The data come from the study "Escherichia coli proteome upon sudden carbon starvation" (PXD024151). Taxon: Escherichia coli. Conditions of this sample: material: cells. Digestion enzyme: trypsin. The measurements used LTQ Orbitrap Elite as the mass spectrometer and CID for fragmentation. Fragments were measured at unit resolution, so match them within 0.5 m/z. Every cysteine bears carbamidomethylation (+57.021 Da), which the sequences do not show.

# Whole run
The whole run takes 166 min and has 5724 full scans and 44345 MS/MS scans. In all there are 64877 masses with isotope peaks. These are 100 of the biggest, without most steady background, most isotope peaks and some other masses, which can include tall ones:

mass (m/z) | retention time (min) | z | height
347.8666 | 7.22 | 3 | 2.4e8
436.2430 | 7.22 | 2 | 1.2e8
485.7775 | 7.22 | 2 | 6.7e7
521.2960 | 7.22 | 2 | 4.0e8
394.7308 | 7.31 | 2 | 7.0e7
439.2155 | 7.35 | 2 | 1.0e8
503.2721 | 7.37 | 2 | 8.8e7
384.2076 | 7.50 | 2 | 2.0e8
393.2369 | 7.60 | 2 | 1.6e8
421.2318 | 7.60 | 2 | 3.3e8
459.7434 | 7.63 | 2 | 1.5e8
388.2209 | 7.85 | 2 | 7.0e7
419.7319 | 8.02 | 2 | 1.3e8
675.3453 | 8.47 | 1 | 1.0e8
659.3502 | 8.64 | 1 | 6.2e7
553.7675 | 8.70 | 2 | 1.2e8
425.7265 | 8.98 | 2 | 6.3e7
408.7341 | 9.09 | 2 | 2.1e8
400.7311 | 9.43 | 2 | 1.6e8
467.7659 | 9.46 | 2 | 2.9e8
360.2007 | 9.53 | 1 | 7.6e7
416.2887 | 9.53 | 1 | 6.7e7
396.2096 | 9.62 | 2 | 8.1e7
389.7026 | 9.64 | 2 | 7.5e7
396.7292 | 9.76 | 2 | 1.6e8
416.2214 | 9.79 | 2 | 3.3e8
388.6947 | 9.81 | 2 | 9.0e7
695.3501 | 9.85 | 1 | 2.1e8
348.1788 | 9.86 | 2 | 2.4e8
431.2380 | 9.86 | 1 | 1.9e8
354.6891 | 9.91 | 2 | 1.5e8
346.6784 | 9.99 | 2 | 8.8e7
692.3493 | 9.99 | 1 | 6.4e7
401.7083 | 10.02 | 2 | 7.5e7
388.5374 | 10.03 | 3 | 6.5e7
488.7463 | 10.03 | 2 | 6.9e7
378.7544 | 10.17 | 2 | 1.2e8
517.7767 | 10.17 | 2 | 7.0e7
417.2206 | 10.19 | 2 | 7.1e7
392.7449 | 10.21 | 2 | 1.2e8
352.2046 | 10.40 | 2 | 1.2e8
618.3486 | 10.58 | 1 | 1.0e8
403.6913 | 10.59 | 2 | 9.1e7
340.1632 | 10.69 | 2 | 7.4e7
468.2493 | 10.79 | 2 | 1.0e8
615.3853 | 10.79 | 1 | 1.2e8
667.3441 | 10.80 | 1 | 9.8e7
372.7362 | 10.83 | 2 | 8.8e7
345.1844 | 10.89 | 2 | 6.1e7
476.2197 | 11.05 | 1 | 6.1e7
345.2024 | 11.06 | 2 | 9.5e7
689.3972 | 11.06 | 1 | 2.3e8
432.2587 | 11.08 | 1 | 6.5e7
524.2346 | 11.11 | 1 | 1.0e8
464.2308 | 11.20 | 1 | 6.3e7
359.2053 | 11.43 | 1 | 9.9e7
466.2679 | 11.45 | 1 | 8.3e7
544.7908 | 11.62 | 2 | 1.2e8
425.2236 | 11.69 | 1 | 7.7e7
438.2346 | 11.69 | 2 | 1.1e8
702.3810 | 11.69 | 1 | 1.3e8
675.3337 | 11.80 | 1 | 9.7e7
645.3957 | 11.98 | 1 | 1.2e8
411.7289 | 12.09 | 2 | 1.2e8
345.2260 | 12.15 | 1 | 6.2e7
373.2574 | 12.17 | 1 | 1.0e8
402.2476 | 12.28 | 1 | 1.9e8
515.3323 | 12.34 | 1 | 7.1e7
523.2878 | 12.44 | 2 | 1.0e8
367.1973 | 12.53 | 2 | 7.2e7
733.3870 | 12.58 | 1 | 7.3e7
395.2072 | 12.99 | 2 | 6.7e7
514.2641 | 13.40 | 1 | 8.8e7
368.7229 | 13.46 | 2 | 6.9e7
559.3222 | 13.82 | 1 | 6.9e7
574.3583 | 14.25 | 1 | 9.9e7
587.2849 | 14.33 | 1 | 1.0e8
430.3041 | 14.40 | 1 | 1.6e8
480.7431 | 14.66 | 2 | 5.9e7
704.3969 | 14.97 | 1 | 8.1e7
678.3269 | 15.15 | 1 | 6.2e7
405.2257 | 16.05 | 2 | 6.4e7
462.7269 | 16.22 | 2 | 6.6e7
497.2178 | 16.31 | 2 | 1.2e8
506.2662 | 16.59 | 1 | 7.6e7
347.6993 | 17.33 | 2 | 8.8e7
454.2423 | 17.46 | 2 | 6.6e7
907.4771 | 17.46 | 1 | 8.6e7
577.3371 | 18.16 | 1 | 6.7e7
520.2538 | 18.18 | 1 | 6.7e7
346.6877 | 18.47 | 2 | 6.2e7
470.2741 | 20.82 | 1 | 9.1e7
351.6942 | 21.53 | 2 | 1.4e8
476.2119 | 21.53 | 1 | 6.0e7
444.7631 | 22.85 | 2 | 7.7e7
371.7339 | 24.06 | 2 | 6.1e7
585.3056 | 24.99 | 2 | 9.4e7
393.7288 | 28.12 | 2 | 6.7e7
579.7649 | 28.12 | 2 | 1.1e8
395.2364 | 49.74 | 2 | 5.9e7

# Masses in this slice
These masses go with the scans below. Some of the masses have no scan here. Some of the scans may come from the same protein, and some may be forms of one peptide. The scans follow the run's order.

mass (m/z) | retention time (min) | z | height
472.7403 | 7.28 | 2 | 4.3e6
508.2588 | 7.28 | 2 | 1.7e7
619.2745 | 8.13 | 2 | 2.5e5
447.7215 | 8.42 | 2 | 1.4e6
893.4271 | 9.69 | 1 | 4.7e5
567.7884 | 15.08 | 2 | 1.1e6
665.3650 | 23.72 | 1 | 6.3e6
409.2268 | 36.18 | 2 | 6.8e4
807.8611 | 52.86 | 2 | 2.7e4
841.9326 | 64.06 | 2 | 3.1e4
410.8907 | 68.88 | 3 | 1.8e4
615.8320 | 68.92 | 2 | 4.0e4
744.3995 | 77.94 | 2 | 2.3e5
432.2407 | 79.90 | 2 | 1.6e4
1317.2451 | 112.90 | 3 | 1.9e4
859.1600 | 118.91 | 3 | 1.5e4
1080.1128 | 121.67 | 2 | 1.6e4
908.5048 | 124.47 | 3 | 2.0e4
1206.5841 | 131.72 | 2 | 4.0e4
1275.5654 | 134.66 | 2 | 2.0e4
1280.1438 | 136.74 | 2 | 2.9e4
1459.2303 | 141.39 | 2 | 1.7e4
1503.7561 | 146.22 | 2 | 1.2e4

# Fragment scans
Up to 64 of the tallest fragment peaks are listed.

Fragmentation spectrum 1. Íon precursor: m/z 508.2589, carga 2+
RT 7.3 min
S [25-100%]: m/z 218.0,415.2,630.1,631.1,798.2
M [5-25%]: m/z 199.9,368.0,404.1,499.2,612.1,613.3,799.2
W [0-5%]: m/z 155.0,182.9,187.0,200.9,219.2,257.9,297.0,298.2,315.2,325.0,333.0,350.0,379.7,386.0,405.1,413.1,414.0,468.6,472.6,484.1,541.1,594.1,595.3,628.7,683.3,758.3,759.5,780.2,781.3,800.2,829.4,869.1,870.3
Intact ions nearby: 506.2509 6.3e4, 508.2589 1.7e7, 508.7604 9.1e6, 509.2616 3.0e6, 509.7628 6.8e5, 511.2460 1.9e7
Assignments: [(199.9, "y2-H2O"), (218.0, "y2"), (315.2, "y3-H2O"), (333.0, "y3"), (368.0, "b4-H2O"), (379.7, "y7(2+)"), (404.1, "y4"), (405.1, "y4 isotope"), (415.2, "y8(2+)"), (472.6, "y9(2+)"), (499.2, "precursor-H2O(2+)"), (594.1, "b6-H2O"), (612.1, "b6"), (613.3, "b6 isotope"), (630.1, "y6"), (631.1, "y6 isotope"), (683.3, "b7"), (758.3, "y7"), (759.5, "y7 isotope"), (780.2, "b8-H2O"), (798.2, "b8"), (799.2, "b8 isotope"), (829.4, "y8")]
Top candidate: ADAKPEADAK
Confidence: 99%
Next best: none close
Protein: FKBP-type peptidyl-prolyl cis-trans isomerase FkpA (fkpA, P65765)

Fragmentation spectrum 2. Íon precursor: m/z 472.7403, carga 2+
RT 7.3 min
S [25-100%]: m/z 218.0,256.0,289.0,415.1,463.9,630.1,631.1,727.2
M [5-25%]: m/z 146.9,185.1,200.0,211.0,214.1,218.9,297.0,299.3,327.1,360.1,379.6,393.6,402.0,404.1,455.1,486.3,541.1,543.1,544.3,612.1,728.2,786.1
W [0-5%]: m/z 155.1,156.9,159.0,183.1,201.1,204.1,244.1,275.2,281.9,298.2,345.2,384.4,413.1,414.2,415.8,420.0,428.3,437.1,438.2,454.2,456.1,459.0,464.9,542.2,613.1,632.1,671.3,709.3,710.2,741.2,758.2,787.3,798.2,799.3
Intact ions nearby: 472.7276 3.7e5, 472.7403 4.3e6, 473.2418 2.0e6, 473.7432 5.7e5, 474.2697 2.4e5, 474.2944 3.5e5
Relative to scan 1, the neutral mass is about 71.04 Da lighter. The two peak together, so the shorter may have broken off the longer in the ion source. Shared peaks include scan 1's y2, y4, y6, y7, y7(2+) and y8(2+). Moved by the same mass: that scan's b6 to 541.1 (b5 here), b8 to 727.2 (b7 here).
Assignments: [(146.9, "y1"), (159.0, "a2"), (200.0, "y2-H2O"), (218.0, "y2"), (297.0, "b3-H2O"), (379.6, "y7(2+)"), (404.1, "y4"), (415.1, "y8(2+)"), (463.9, "precursor-H2O(2+)"), (541.1, "b5"), (542.2, "b5 isotope"), (630.1, "y6"), (631.1, "y6 isotope"), (727.2, "b7"), (728.2, "b7 isotope"), (741.2, "y7-NH3"), (758.2, "y7"), (798.2, "b8")]
Top candidate: DAKPEADAK
Confidence: 99%
Next best: none close
Protein: FKBP-type peptidyl-prolyl cis-trans isomerase FkpA (fkpA, P65765)

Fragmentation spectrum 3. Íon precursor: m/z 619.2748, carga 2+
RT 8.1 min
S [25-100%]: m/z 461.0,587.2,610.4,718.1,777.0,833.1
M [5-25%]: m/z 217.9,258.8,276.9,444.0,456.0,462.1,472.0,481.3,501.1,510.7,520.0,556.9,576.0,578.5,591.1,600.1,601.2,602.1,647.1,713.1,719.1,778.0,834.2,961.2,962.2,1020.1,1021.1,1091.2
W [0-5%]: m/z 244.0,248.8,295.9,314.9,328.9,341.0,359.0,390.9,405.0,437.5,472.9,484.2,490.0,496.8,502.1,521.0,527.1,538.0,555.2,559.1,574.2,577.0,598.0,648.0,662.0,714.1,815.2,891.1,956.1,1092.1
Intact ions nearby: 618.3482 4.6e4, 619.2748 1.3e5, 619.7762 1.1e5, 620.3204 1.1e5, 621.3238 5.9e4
Assignments: [(217.9, "y2"), (248.8, "a2"), (258.8, "b2-H2O"), (276.9, "b2"), (328.9, "y3-H2O"), (405.0, "b3"), (444.0, "y4-NH3"), (461.0, "y4"), (462.1, "y4 isotope"), (481.3, "y9(2+)"), (520.0, "b4"), (521.0, "b4 isotope"), (559.1, "y5-NH3"), (576.0, "y5"), (577.0, "y5 isotope"), (591.1, "b5"), (647.1, "y6"), (648.0, "y6 isotope"), (662.0, "b6"), (718.1, "y7"), (719.1, "y7 isotope"), (777.0, "b7"), (778.0, "b7 isotope"), (815.2, "y8-H2O"), (833.1, "y8"), (834.2, "y8 isotope"), (891.1, "b8"), (961.2, "y9"), (962.2, "y9 isotope"), (1020.1, "b9"), (1021.1, "b9 isotope"), (1091.2, "b10"), (1092.1, "b10 isotope")]
Top candidate: M[+15.9949]EKDAADNEAK
Confidence: 99%
Next best: none close
Protein: FKBP-type peptidyl-prolyl cis-trans isomerase FkpA (fkpA, P65765)

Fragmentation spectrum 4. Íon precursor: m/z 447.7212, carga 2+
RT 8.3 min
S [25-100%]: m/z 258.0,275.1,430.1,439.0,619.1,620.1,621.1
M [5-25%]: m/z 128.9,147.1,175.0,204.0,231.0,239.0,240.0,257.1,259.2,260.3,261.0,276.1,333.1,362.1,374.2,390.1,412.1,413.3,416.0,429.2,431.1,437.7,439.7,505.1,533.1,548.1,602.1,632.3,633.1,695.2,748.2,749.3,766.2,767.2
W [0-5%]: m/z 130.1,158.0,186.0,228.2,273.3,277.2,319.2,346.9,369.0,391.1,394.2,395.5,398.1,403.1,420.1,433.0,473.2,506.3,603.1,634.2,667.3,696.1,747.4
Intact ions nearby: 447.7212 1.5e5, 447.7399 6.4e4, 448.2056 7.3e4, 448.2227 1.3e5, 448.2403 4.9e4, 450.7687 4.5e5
Assignments: [(147.1, "y1"), (257.1, "y2-H2O"), (258.0, "b2-H2O"), (275.1, "y2"), (276.1, "b2"), (362.1, "a3"), (374.2, "y6(2+)"), (390.1, "y3 or b3"), (439.0, "precursor-H2O(2+)"), (505.1, "y4 or b4"), (602.1, "b5-H2O or y5-NH3"), (619.1, "y5"), (620.1, "b5"), (621.1, "b5 isotope"), (747.4, "y6"), (748.2, "b6")]
Top candidate: FKNDDQK
Confidence: 99%
Next best: none close
Protein: FKBP-type peptidyl-prolyl cis-trans isomerase FkpA (fkpA, P65765)

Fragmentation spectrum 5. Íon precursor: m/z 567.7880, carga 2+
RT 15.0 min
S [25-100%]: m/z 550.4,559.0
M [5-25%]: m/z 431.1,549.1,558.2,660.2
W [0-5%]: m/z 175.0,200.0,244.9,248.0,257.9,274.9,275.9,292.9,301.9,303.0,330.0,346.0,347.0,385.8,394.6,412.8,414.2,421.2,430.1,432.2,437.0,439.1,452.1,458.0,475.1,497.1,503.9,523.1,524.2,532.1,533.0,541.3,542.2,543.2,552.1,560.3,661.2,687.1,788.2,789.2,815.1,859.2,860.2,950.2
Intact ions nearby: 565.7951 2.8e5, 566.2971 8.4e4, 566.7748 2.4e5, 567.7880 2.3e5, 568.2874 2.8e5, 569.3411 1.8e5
Assignments: [(175.0, "y1"), (248.0, "a2"), (257.9, "b2-H2O"), (275.9, "b2"), (303.0, "y2"), (330.0, "b3-NH3"), (347.0, "b3"), (394.6, "y6(2+)"), (430.1, "y7(2+)"), (431.1, "y3"), (432.2, "y3 isotope"), (458.0, "b4-NH3"), (475.1, "b4"), (542.2, "y4-NH3"), (543.2, "y4-NH3 isotope"), (660.2, "y5"), (661.2, "y5 isotope"), (788.2, "y6"), (789.2, "y6 isotope"), (815.1, "b7-NH3"), (859.2, "y7"), (860.2, "y7 isotope")]
Top candidate: QFAQTQQQR
Confidence: 99%
Next best: none close
Protein: DNA translocase FtsK (ftsK, P46889)

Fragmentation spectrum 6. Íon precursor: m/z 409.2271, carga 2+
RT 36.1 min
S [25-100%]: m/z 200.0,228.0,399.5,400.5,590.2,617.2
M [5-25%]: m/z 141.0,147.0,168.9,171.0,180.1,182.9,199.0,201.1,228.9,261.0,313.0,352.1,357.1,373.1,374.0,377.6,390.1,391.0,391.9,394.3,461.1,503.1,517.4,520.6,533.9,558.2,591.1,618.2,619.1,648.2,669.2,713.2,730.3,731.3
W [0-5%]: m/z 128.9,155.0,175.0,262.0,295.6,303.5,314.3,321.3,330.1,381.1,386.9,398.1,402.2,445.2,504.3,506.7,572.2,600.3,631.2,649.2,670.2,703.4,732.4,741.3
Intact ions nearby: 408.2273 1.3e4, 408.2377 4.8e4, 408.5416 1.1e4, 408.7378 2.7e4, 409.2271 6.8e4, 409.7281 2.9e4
Assignments: [(147.0, "y1"), (200.0, "a2"), (228.0, "b2"), (461.1, "y4"), (558.2, "b5"), (572.2, "y5-H2O"), (590.2, "y5"), (591.1, "y5 isotope")]
Top candidate: NLESNLK
Confidence: 99%
Next best: none close
Protein: Methylglyoxal reductase DkgB (dkgB, P30863)

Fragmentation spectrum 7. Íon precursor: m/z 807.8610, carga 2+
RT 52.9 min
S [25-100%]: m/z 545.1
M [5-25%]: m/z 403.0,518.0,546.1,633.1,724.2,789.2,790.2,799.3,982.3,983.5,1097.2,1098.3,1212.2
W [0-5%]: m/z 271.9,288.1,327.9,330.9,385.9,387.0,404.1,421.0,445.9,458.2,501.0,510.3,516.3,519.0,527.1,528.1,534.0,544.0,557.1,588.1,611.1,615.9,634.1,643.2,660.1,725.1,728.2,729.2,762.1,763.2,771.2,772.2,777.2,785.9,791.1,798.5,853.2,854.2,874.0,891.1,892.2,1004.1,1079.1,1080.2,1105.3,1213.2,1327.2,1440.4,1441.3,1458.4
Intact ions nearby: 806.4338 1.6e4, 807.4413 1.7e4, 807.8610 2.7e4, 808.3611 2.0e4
Assignments: [(403.0, "b3"), (404.1, "b3 isotope"), (501.0, "b4-NH3"), (518.0, "b4"), (519.0, "b4 isotope"), (611.1, "y5"), (615.9, "b5-NH3"), (633.1, "b5"), (634.1, "b5 isotope"), (724.2, "y6"), (725.1, "y6 isotope"), (762.1, "b6"), (763.2, "b6 isotope"), (799.3, "precursor-NH3(2+)"), (853.2, "y7"), (854.2, "y7 isotope"), (891.1, "b7"), (892.2, "b7 isotope"), (982.3, "y8"), (1004.1, "b8"), (1097.2, "y9"), (1098.3, "y9 isotope"), (1105.3, "b9"), (1212.2, "y10"), (1213.2, "y10 isotope"), (1327.2, "y11"), (1458.4, "y12")]
Top candidate: RMDDDEEITYTAR
Confidence: 99%
Next best: none close
Protein: DNA translocase FtsK (ftsK, P46889)

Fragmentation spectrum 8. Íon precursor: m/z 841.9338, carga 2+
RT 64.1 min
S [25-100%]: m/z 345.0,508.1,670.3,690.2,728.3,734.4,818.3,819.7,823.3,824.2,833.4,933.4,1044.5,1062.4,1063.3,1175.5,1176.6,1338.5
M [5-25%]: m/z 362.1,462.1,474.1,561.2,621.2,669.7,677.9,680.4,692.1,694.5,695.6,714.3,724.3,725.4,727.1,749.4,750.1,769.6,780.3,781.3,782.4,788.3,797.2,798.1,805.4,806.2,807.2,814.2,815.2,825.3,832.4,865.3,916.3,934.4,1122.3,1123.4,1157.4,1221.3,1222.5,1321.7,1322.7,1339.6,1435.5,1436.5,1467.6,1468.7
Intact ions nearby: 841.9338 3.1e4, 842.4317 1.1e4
Assignments: [(345.0, "b3"), (462.1, "y4"), (508.1, "b4"), (561.2, "y5"), (621.2, "b5"), (669.7, "y11(2+)"), (690.2, "y6"), (734.4, "y12(2+)"), (750.1, "b6"), (818.3, "y7"), (865.3, "b7"), (933.4, "y8"), (934.4, "y8 isotope"), (1062.4, "y9"), (1063.3, "y9 isotope"), (1122.3, "b9"), (1123.4, "b9 isotope"), (1175.5, "y10"), (1176.6, "y10 isotope"), (1221.3, "b10"), (1338.5, "y11"), (1339.6, "y11 isotope"), (1435.5, "b12"), (1436.5, "b12 isotope"), (1467.6, "y12"), (1468.7, "y12 isotope")]
Top candidate: SQEYIEDKEVTLTK
Confidence: 99%
Next best: none close
Protein: DNA translocase FtsK (ftsK, P46889)

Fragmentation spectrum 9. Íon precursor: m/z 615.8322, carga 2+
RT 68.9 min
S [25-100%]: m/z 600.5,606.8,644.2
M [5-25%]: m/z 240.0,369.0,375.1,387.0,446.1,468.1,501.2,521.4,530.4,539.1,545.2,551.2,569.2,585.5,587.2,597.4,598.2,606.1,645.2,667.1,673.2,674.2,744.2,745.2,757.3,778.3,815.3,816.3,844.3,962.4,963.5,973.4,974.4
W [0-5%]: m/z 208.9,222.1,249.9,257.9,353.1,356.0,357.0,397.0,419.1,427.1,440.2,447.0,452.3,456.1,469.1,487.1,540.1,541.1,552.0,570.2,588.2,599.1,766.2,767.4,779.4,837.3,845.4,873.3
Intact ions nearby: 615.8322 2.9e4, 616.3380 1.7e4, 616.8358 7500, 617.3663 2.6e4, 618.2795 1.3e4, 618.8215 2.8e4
Assignments: [(240.0, "b2-H2O"), (369.0, "b3-H2O"), (387.0, "b3"), (419.1, "y3"), (446.1, "a4"), (456.1, "b4-H2O"), (551.2, "y9(2+)"), (569.2, "b5-H2O"), (587.2, "b5"), (588.2, "b5 isotope"), (606.8, "precursor-H2O(2+)"), (644.2, "y5"), (645.2, "y5 isotope"), (757.3, "y6"), (844.3, "y7"), (845.4, "y7 isotope"), (973.4, "y8"), (974.4, "y8 isotope")]
Top candidate: EKESLPQMLR
Confidence: 99%
Next best: none close
Protein: Glycerol-3-phosphate acyltransferase (plsB, P0A7A7)

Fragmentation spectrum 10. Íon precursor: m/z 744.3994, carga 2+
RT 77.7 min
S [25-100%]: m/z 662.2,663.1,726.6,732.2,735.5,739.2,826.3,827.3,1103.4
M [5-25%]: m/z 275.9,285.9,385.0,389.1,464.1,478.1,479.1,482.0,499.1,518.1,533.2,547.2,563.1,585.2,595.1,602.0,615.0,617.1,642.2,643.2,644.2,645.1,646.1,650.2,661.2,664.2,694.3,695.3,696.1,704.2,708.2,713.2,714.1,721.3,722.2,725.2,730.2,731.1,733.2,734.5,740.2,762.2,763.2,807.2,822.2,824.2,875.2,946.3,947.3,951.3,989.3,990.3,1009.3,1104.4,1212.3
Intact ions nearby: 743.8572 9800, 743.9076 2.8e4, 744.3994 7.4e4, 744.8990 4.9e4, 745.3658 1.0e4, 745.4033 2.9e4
Assignments: [(275.9, "y2"), (285.9, "b3"), (385.0, "b4"), (389.1, "y3"), (482.0, "b5-NH3"), (499.1, "b5"), (585.2, "y5"), (642.2, "y6"), (645.1, "b6-NH3"), (646.1, "b6-NH3 isotope"), (662.2, "b6"), (722.2, "y7-NH3"), (731.1, "b7-H2O"), (732.2, "b7-NH3"), (733.2, "b7-NH3 isotope"), (735.5, "precursor-H2O(2+)"), (739.2, "y7"), (740.2, "y7 isotope"), (826.3, "y8"), (827.3, "y8 isotope"), (875.2, "a9"), (989.3, "y9"), (990.3, "y9 isotope"), (1103.4, "y10"), (1104.4, "y10 isotope"), (1212.3, "b12")]
Top candidate: ADVVNYSPGPVITR
Confidence: 99%
Next best: none close
Protein: DNA translocase FtsK (ftsK, P46889)

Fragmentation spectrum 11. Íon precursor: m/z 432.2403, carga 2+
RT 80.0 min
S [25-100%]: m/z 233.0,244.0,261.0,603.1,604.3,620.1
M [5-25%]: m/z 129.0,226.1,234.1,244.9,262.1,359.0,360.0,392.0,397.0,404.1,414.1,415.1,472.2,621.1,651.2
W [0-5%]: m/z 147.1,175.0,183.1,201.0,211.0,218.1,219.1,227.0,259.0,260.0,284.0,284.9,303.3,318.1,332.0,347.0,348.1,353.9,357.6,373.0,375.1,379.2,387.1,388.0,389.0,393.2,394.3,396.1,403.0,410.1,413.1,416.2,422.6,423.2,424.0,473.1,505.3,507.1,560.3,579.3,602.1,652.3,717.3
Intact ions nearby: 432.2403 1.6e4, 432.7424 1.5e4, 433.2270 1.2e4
Assignments: [(147.1, "y1"), (226.1, "y2-H2O"), (233.0, "a2"), (244.0, "y2"), (261.0, "b2"), (359.0, "y3"), (392.0, "b3"), (393.2, "b3 isotope"), (472.2, "y4"), (473.1, "y4 isotope"), (602.1, "b5-H2O"), (603.1, "y5"), (620.1, "b5"), (621.1, "b5 isotope")]
Top candidate: FIMIDPK
Confidence: 99%
Next best: none close
Protein: DNA translocase FtsK (ftsK, P46889)

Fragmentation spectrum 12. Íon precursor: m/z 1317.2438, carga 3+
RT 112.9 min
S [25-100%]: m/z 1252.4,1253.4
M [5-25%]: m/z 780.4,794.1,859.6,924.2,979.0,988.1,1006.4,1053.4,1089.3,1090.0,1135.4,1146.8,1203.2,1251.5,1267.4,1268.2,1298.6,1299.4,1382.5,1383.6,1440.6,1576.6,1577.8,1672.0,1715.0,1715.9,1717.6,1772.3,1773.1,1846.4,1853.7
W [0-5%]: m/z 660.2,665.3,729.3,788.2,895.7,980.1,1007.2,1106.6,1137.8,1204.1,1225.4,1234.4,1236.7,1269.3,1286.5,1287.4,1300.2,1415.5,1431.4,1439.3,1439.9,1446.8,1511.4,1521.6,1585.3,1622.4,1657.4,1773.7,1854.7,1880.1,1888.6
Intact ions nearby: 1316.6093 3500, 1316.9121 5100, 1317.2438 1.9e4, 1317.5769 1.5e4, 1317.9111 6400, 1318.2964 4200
Assignments: [(660.2, "y5"), (665.3, "b6"), (788.2, "y6"), (859.6, "y7 or y14(2+)"), (988.1, "y16(2+) or b17(2+)"), (1006.4, "y8"), (1007.2, "y8 isotope"), (1053.4, "y17(2+) or b9-H2O"), (1089.3, "y18(2+)"), (1146.8, "y19(2+)"), (1203.2, "y20(2+)"), (1382.5, "y23(2+)"), (1415.5, "b12"), (1576.6, "y26-NH3(2+) or y26-H2O(2+)"), (1585.3, "y26(2+)"), (1657.4, "b14"), (1715.0, "y29(2+)"), (1772.3, "y30(2+)"), (1853.7, "y31(2+)")]
Top candidate: NQYDSGDQYNDDEIDAMQQDELARQFAQTQQQR at M+1
Confidence: 75%
Next best: N[+0.9840]QYDSGDQYNDDEIDAMQQDELARQFAQTQQQR (10%); NQYDSGDQYN[+0.9840]DDEIDAMQQDELARQFAQTQQQR (10%)
The 1 Da shift has two readings: isotope or deamidation.
Protein: DNA translocase FtsK (ftsK, P46889)

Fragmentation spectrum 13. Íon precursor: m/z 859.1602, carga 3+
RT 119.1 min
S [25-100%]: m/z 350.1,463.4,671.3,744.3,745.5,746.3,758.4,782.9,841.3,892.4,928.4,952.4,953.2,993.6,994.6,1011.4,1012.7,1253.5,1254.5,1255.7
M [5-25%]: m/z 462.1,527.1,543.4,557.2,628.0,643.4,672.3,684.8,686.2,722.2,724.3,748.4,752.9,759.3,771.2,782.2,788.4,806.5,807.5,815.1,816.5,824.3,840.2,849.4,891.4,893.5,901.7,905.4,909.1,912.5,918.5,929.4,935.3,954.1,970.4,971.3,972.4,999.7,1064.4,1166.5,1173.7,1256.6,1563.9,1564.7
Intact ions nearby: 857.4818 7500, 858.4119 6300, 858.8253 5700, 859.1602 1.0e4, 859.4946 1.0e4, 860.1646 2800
Assignments: [(557.2, "y6-NH3"), (671.3, "y7"), (672.3, "y7 isotope"), (744.3, "b16-H2O(2+) or b16-NH3(2+)"), (752.9, "b16(2+)"), (758.4, "y8"), (759.3, "y8 isotope"), (782.9, "y17(2+)"), (788.4, "b17(2+)"), (824.3, "b9-NH3 or b18(2+)"), (841.3, "b9"), (909.1, "b20(2+)"), (912.5, "b10"), (928.4, "y10"), (929.4, "y10 isotope"), (952.4, "y21(2+) or b21(2+)"), (999.7, "y11"), (1011.4, "b11"), (1563.9, "y17")]
Top candidate: SSLKAPSVAAVPPVEAAAAVSPLASGVK at M+1
Confidence: 90%
Next best: none close
Protein: DNA translocase FtsK (ftsK, P46889)

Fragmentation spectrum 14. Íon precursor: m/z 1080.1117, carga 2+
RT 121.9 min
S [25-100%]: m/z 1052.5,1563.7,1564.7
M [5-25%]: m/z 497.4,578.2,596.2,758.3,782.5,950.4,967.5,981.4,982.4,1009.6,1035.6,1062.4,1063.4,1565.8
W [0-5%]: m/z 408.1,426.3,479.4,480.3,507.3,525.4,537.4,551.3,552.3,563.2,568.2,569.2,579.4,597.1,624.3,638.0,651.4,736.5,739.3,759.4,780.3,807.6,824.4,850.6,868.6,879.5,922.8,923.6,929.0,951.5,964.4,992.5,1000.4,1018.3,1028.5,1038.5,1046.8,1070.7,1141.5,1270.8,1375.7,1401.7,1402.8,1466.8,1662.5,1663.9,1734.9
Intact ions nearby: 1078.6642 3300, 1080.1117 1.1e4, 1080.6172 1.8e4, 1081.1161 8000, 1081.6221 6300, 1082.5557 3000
Assignments: [(408.1, "b5-H2O"), (426.3, "b5"), (497.4, "b6"), (568.2, "a7"), (578.2, "b7-H2O"), (579.4, "b7-H2O isotope"), (596.2, "b7"), (597.1, "b7 isotope"), (758.3, "y8"), (759.4, "y8 isotope"), (782.5, "y17(2+)"), (981.4, "y11-H2O"), (982.4, "y11-NH3"), (1000.4, "b11-H2O"), (1018.3, "b11"), (1052.5, "y12-H2O"), (1141.5, "y13"), (1270.8, "y14"), (1401.7, "b16"), (1402.8, "b16 isotope"), (1466.8, "y16"), (1563.7, "y17"), (1564.7, "y17 isotope")]
Top candidate: APSVAAVPPVEAAAAVSPLASGVK
Confidence: 90%
Next best: none close
Protein: DNA translocase FtsK (ftsK, P46889)

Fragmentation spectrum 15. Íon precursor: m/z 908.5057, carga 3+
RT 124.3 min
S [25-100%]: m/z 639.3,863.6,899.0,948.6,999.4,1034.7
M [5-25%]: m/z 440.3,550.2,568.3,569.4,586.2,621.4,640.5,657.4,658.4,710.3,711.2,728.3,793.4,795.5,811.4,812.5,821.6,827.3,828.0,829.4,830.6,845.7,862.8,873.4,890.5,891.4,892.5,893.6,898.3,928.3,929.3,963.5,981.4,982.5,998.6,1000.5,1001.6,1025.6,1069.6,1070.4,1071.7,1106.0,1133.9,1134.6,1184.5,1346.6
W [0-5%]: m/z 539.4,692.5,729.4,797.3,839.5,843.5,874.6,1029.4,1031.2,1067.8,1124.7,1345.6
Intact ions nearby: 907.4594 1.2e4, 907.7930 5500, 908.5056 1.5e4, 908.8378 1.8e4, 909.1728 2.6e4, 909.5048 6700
Assignments: [(568.3, "b7-H2O"), (569.4, "b7-H2O isotope"), (586.2, "b7"), (639.3, "b8-H2O"), (640.5, "b8-H2O isotope"), (657.4, "b8"), (658.4, "b8 isotope"), (710.3, "b9-H2O"), (711.2, "b9-H2O isotope"), (728.3, "b9"), (811.4, "b10-H2O"), (828.0, "y16(2+)"), (829.4, "b10"), (862.8, "y17(2+)"), (898.3, "y18(2+)"), (928.3, "b11"), (981.4, "b12-H2O"), (982.5, "b12-H2O isotope"), (998.6, "y20(2+)"), (999.4, "b12"), (1069.6, "y22(2+)"), (1070.4, "b13"), (1133.9, "y24(2+)"), (1184.5, "y25(2+)")]
Top candidate: ATLATGAAATVAAPVFSLANSGGPRPQVK
Confidence: 90%
Next best: none close
Protein: DNA translocase FtsK (ftsK, P46889)

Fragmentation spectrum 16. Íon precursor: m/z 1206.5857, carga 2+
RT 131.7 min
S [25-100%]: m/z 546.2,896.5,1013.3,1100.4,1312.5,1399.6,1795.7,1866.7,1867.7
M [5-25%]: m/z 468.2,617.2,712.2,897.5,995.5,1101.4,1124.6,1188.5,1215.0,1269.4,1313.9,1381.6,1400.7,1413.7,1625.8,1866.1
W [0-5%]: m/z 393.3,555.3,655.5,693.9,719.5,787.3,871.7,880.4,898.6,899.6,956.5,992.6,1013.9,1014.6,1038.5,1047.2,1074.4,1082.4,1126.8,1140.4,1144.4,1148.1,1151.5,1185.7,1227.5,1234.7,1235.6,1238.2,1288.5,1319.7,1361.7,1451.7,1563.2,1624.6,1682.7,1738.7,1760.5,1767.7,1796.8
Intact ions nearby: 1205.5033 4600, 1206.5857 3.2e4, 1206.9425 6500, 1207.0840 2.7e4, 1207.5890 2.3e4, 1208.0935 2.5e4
Assignments: [(546.2, "y4"), (617.2, "y5"), (712.2, "y6-H2O"), (787.3, "y7"), (1013.3, "y9"), (1100.4, "y10 or b10"), (1312.5, "y12"), (1381.6, "b13-H2O"), (1399.6, "b13"), (1400.7, "b13 isotope"), (1451.7, "y13-NH3"), (1625.8, "b15"), (1682.7, "b16"), (1795.7, "b17"), (1796.8, "b17 isotope"), (1866.7, "b18"), (1867.7, "b18 isotope")]
Top candidate: AIAALDCNDRLVSPEGLAPEWD
Confidence: 90%
Next best: none close
Protein: Methylglyoxal reductase DkgB (dkgB, P30863)

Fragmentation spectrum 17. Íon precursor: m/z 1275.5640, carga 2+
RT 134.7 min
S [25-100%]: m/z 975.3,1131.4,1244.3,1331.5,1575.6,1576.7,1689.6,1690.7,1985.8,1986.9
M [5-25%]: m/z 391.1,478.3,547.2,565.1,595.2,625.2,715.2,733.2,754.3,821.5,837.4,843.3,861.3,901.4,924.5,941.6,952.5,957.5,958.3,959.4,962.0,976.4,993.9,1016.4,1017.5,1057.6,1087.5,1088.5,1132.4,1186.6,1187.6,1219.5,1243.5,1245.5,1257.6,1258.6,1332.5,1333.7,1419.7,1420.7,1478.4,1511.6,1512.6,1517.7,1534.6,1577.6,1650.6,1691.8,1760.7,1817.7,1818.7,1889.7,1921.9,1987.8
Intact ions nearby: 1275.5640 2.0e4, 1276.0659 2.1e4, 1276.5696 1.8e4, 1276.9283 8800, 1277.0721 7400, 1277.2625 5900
Assignments: [(391.1, "y3"), (478.3, "y4"), (547.2, "b5-H2O"), (565.1, "b5"), (625.2, "y5"), (715.2, "b7-H2O"), (733.2, "b7"), (754.3, "y6"), (843.3, "b9-H2O"), (861.3, "b9"), (901.4, "y7"), (957.5, "b10-H2O"), (958.3, "b10-NH3"), (959.4, "b10-NH3 isotope"), (975.3, "b10"), (976.4, "b10 isotope"), (1016.4, "y8"), (1017.5, "y8 isotope"), (1057.6, "y19(2+)"), (1131.4, "y9"), (1132.4, "y9 isotope"), (1219.5, "b12"), (1331.5, "y11"), (1332.5, "y11 isotope"), (1419.7, "b14"), (1420.7, "b14 isotope"), (1478.4, "y12"), (1534.6, "b15"), (1575.6, "y13"), (1576.7, "y13 isotope"), (1689.6, "y14"), (1690.7, "y14 isotope"), (1760.7, "y15"), (1817.7, "y16"), (1818.7, "y16 isotope"), (1985.8, "y18"), (1986.9, "y18 isotope")]
Top candidate: YSGEQPAGANPFSLDDFEFSPM[+15.9949]K
Confidence: 99%
Next best: none close
Protein: DNA translocase FtsK (ftsK, P46889)

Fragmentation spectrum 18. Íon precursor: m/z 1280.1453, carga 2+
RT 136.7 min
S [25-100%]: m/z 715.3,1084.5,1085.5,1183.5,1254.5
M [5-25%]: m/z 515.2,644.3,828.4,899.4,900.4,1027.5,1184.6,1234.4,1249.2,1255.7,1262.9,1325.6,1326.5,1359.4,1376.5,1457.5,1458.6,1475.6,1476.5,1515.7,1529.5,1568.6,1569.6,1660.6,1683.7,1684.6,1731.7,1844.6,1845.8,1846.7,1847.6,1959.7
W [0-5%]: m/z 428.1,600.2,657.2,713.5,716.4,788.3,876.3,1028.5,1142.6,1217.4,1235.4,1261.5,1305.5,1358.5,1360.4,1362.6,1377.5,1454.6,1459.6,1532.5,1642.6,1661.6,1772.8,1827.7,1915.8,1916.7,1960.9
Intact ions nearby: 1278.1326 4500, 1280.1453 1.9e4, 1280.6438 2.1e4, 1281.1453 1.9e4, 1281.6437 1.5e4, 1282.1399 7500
Assignments: [(428.1, "y4"), (515.2, "y5"), (600.2, "b6"), (644.3, "y6"), (715.3, "y7"), (716.4, "y7 isotope"), (828.4, "y8"), (876.3, "b8"), (899.4, "y9"), (900.4, "y9 isotope"), (1027.5, "y10"), (1028.5, "y10 isotope"), (1084.5, "y11"), (1085.5, "y11 isotope"), (1183.5, "y12"), (1184.6, "y12 isotope"), (1217.4, "b11-NH3"), (1234.4, "b11"), (1235.4, "b11 isotope"), (1254.5, "y13"), (1255.7, "y13 isotope"), (1305.5, "b12"), (1325.6, "y14"), (1326.5, "y14 isotope"), (1358.5, "b13-H2O"), (1359.4, "b13-NH3"), (1360.4, "b13-NH3 isotope"), (1376.5, "b13"), (1377.5, "b13 isotope"), (1454.6, "y15"), (1457.5, "b14-H2O"), (1458.6, "b14-NH3"), (1459.6, "b14-NH3 isotope"), (1475.6, "b14"), (1476.5, "b14 isotope"), (1515.7, "b15-NH3"), (1532.5, "b15"), (1568.6, "y16"), (1569.6, "y16 isotope"), (1642.6, "b16-H2O"), (1660.6, "b16"), (1661.6, "b16 isotope"), (1683.7, "y17"), (1684.6, "y17 isotope"), (1731.7, "b17"), (1827.7, "b18-NH3"), (1844.6, "b18"), (1845.8, "b18 isotope"), (1846.7, "y18"), (1847.6, "y18 isotope"), (1915.8, "b19"), (1916.7, "b19 isotope"), (1959.7, "y19"), (1960.9, "y19 isotope")]
Top candidate: AIDTAQIYDNEAAVGQAIAESGVPR
Confidence: 99%
Next best: none close
Protein: Methylglyoxal reductase DkgB (dkgB, P30863)

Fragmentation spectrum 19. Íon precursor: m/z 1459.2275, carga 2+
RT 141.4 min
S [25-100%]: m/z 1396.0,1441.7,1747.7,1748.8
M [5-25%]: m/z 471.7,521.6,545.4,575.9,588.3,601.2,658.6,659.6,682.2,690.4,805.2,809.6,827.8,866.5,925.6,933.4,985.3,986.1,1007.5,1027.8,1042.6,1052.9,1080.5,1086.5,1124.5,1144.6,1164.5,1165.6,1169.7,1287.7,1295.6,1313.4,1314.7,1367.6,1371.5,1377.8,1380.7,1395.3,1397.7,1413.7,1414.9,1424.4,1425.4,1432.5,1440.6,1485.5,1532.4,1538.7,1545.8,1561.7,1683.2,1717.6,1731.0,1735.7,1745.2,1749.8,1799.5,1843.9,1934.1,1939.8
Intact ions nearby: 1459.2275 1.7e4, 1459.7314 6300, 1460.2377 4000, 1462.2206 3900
Assignments: [(545.4, "y5"), (658.6, "y6"), (985.3, "b10"), (1042.6, "b11"), (1086.5, "y20-H2O(2+)"), (1164.5, "y10"), (1295.6, "y11"), (1380.7, "b14"), (1424.4, "y12"), (1425.4, "y12 isotope"), (1735.7, "b17-H2O"), (1747.7, "y15")]
Top candidate: LVEEGAQ[+0.9840]VSAGQPILEMDLDYLNANAR
Confidence: 15%
Next best: LVEEGAQVSAGQPILEMDLDYLNANAR at M+1 (15%); LVEEGAQVSAGQ[+0.9840]PILEMDLDYLNANAR (10%); LVEEGAQVSAGQPILEMDLDYLN[+0.9840]ANAR (5%)
Protein: PTS system N-acetylglucosamine-specific EIICBA component (nagE, P09323), if the peptide is right

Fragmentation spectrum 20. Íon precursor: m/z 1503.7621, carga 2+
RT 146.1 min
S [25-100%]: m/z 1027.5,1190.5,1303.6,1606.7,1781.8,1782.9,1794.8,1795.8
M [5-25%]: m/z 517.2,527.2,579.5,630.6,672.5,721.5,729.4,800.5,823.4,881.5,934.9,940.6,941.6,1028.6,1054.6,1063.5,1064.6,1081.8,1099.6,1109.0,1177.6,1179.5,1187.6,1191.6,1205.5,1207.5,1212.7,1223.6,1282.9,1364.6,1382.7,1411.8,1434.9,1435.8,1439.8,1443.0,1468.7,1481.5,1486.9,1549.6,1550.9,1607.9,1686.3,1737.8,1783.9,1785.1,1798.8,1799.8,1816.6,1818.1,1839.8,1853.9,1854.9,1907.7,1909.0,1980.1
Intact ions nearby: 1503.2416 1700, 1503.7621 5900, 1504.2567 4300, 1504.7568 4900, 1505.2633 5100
Assignments: [(672.5, "y6"), (881.5, "b9-H2O"), (940.6, "y9"), (941.6, "y9 isotope"), (1027.5, "y10"), (1028.6, "y10 isotope"), (1054.6, "y20(2+)"), (1099.6, "b11"), (1190.5, "y11"), (1191.6, "y11 isotope"), (1212.7, "b12"), (1282.9, "y25(2+)"), (1303.6, "y12"), (1382.7, "b14-H2O"), (1434.9, "y13"), (1439.8, "b15-H2O"), (1549.6, "y14"), (1606.7, "y15"), (1607.9, "y15 isotope"), (1737.8, "y16"), (1794.8, "y17"), (1795.8, "y17 isotope"), (1798.8, "b18-H2O"), (1816.6, "b18"), (1907.7, "y18"), (1980.1, "b19")]
Top candidate: TILDQAGAESLLGMGDMLYSGPNSTLPVR
Confidence: 90%
Next best: none close
Protein: DNA translocase FtsK (ftsK, P46889)

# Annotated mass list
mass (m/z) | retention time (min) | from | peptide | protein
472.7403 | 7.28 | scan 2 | DAKPEADAK | fkpA
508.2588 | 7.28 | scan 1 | ADAKPEADAK | fkpA
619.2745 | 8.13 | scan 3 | M[+15.9949]EKDAADNEAK | fkpA
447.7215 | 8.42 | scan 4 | FKNDDQK | fkpA
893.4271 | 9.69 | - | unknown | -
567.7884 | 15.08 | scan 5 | QFAQTQQQR | ftsK
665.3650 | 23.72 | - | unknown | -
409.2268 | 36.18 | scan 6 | NLESNLK | dkgB
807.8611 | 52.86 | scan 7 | RMDDDEEITYTAR | ftsK
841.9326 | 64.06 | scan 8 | SQEYIEDKEVTLTK | ftsK
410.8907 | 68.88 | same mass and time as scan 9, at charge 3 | EKESLPQMLR | plsB
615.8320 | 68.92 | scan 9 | EKESLPQMLR | plsB
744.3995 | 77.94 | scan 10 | ADVVNYSPGPVITR | ftsK
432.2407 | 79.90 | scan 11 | FIMIDPK | ftsK
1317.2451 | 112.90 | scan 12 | NQYDSGDQYNDDEIDAMQQDELARQFAQTQQQR at M+1 (uncertain) | ftsK
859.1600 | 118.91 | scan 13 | SSLKAPSVAAVPPVEAAAAVSPLASGVK at M+1 | ftsK
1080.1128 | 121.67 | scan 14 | APSVAAVPPVEAAAAVSPLASGVK | ftsK
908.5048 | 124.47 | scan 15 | ATLATGAAATVAAPVFSLANSGGPRPQVK | ftsK
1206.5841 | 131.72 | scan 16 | AIAALDCNDRLVSPEGLAPEWD | dkgB
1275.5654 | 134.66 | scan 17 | YSGEQPAGANPFSLDDFEFSPM[+15.9949]K | ftsK
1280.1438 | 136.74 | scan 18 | AIDTAQIYDNEAAVGQAIAESGVPR | dkgB
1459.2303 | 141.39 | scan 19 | LVEEGAQ[+0.9840]VSAGQPILEMDLDYLNANAR (only a guess) | nagE, if the peptide is right
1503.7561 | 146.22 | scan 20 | TILDQAGAESLLGMGDMLYSGPNSTLPVR | ftsK

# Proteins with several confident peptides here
- Scans 1, 2, 3 and 4: 4 peptides of FKBP-type peptidyl-prolyl cis-trans isomerase FkpA (fkpA, P65765). These scans cover residues 41-47, 117-127 and 254-263 of its 270 residues.
- Scans 5, 7, 8, 10, 11, 12, 13, 14, 15, 17 and 20: 11 peptides of DNA translocase FtsK (ftsK, P46889). These scans cover residues 2-15, 271-283, 529-556, 558-586, 630-662, 698-720, 879-892, 1019-1025 and 1188-1216 of its 1329 residues.
- Scans 6, 16 and 18: 3 peptides of Methylglyoxal reductase DkgB (dkgB, P30863). These scans cover residues 32-56, 227-233 and 246-267 of its 267 residues.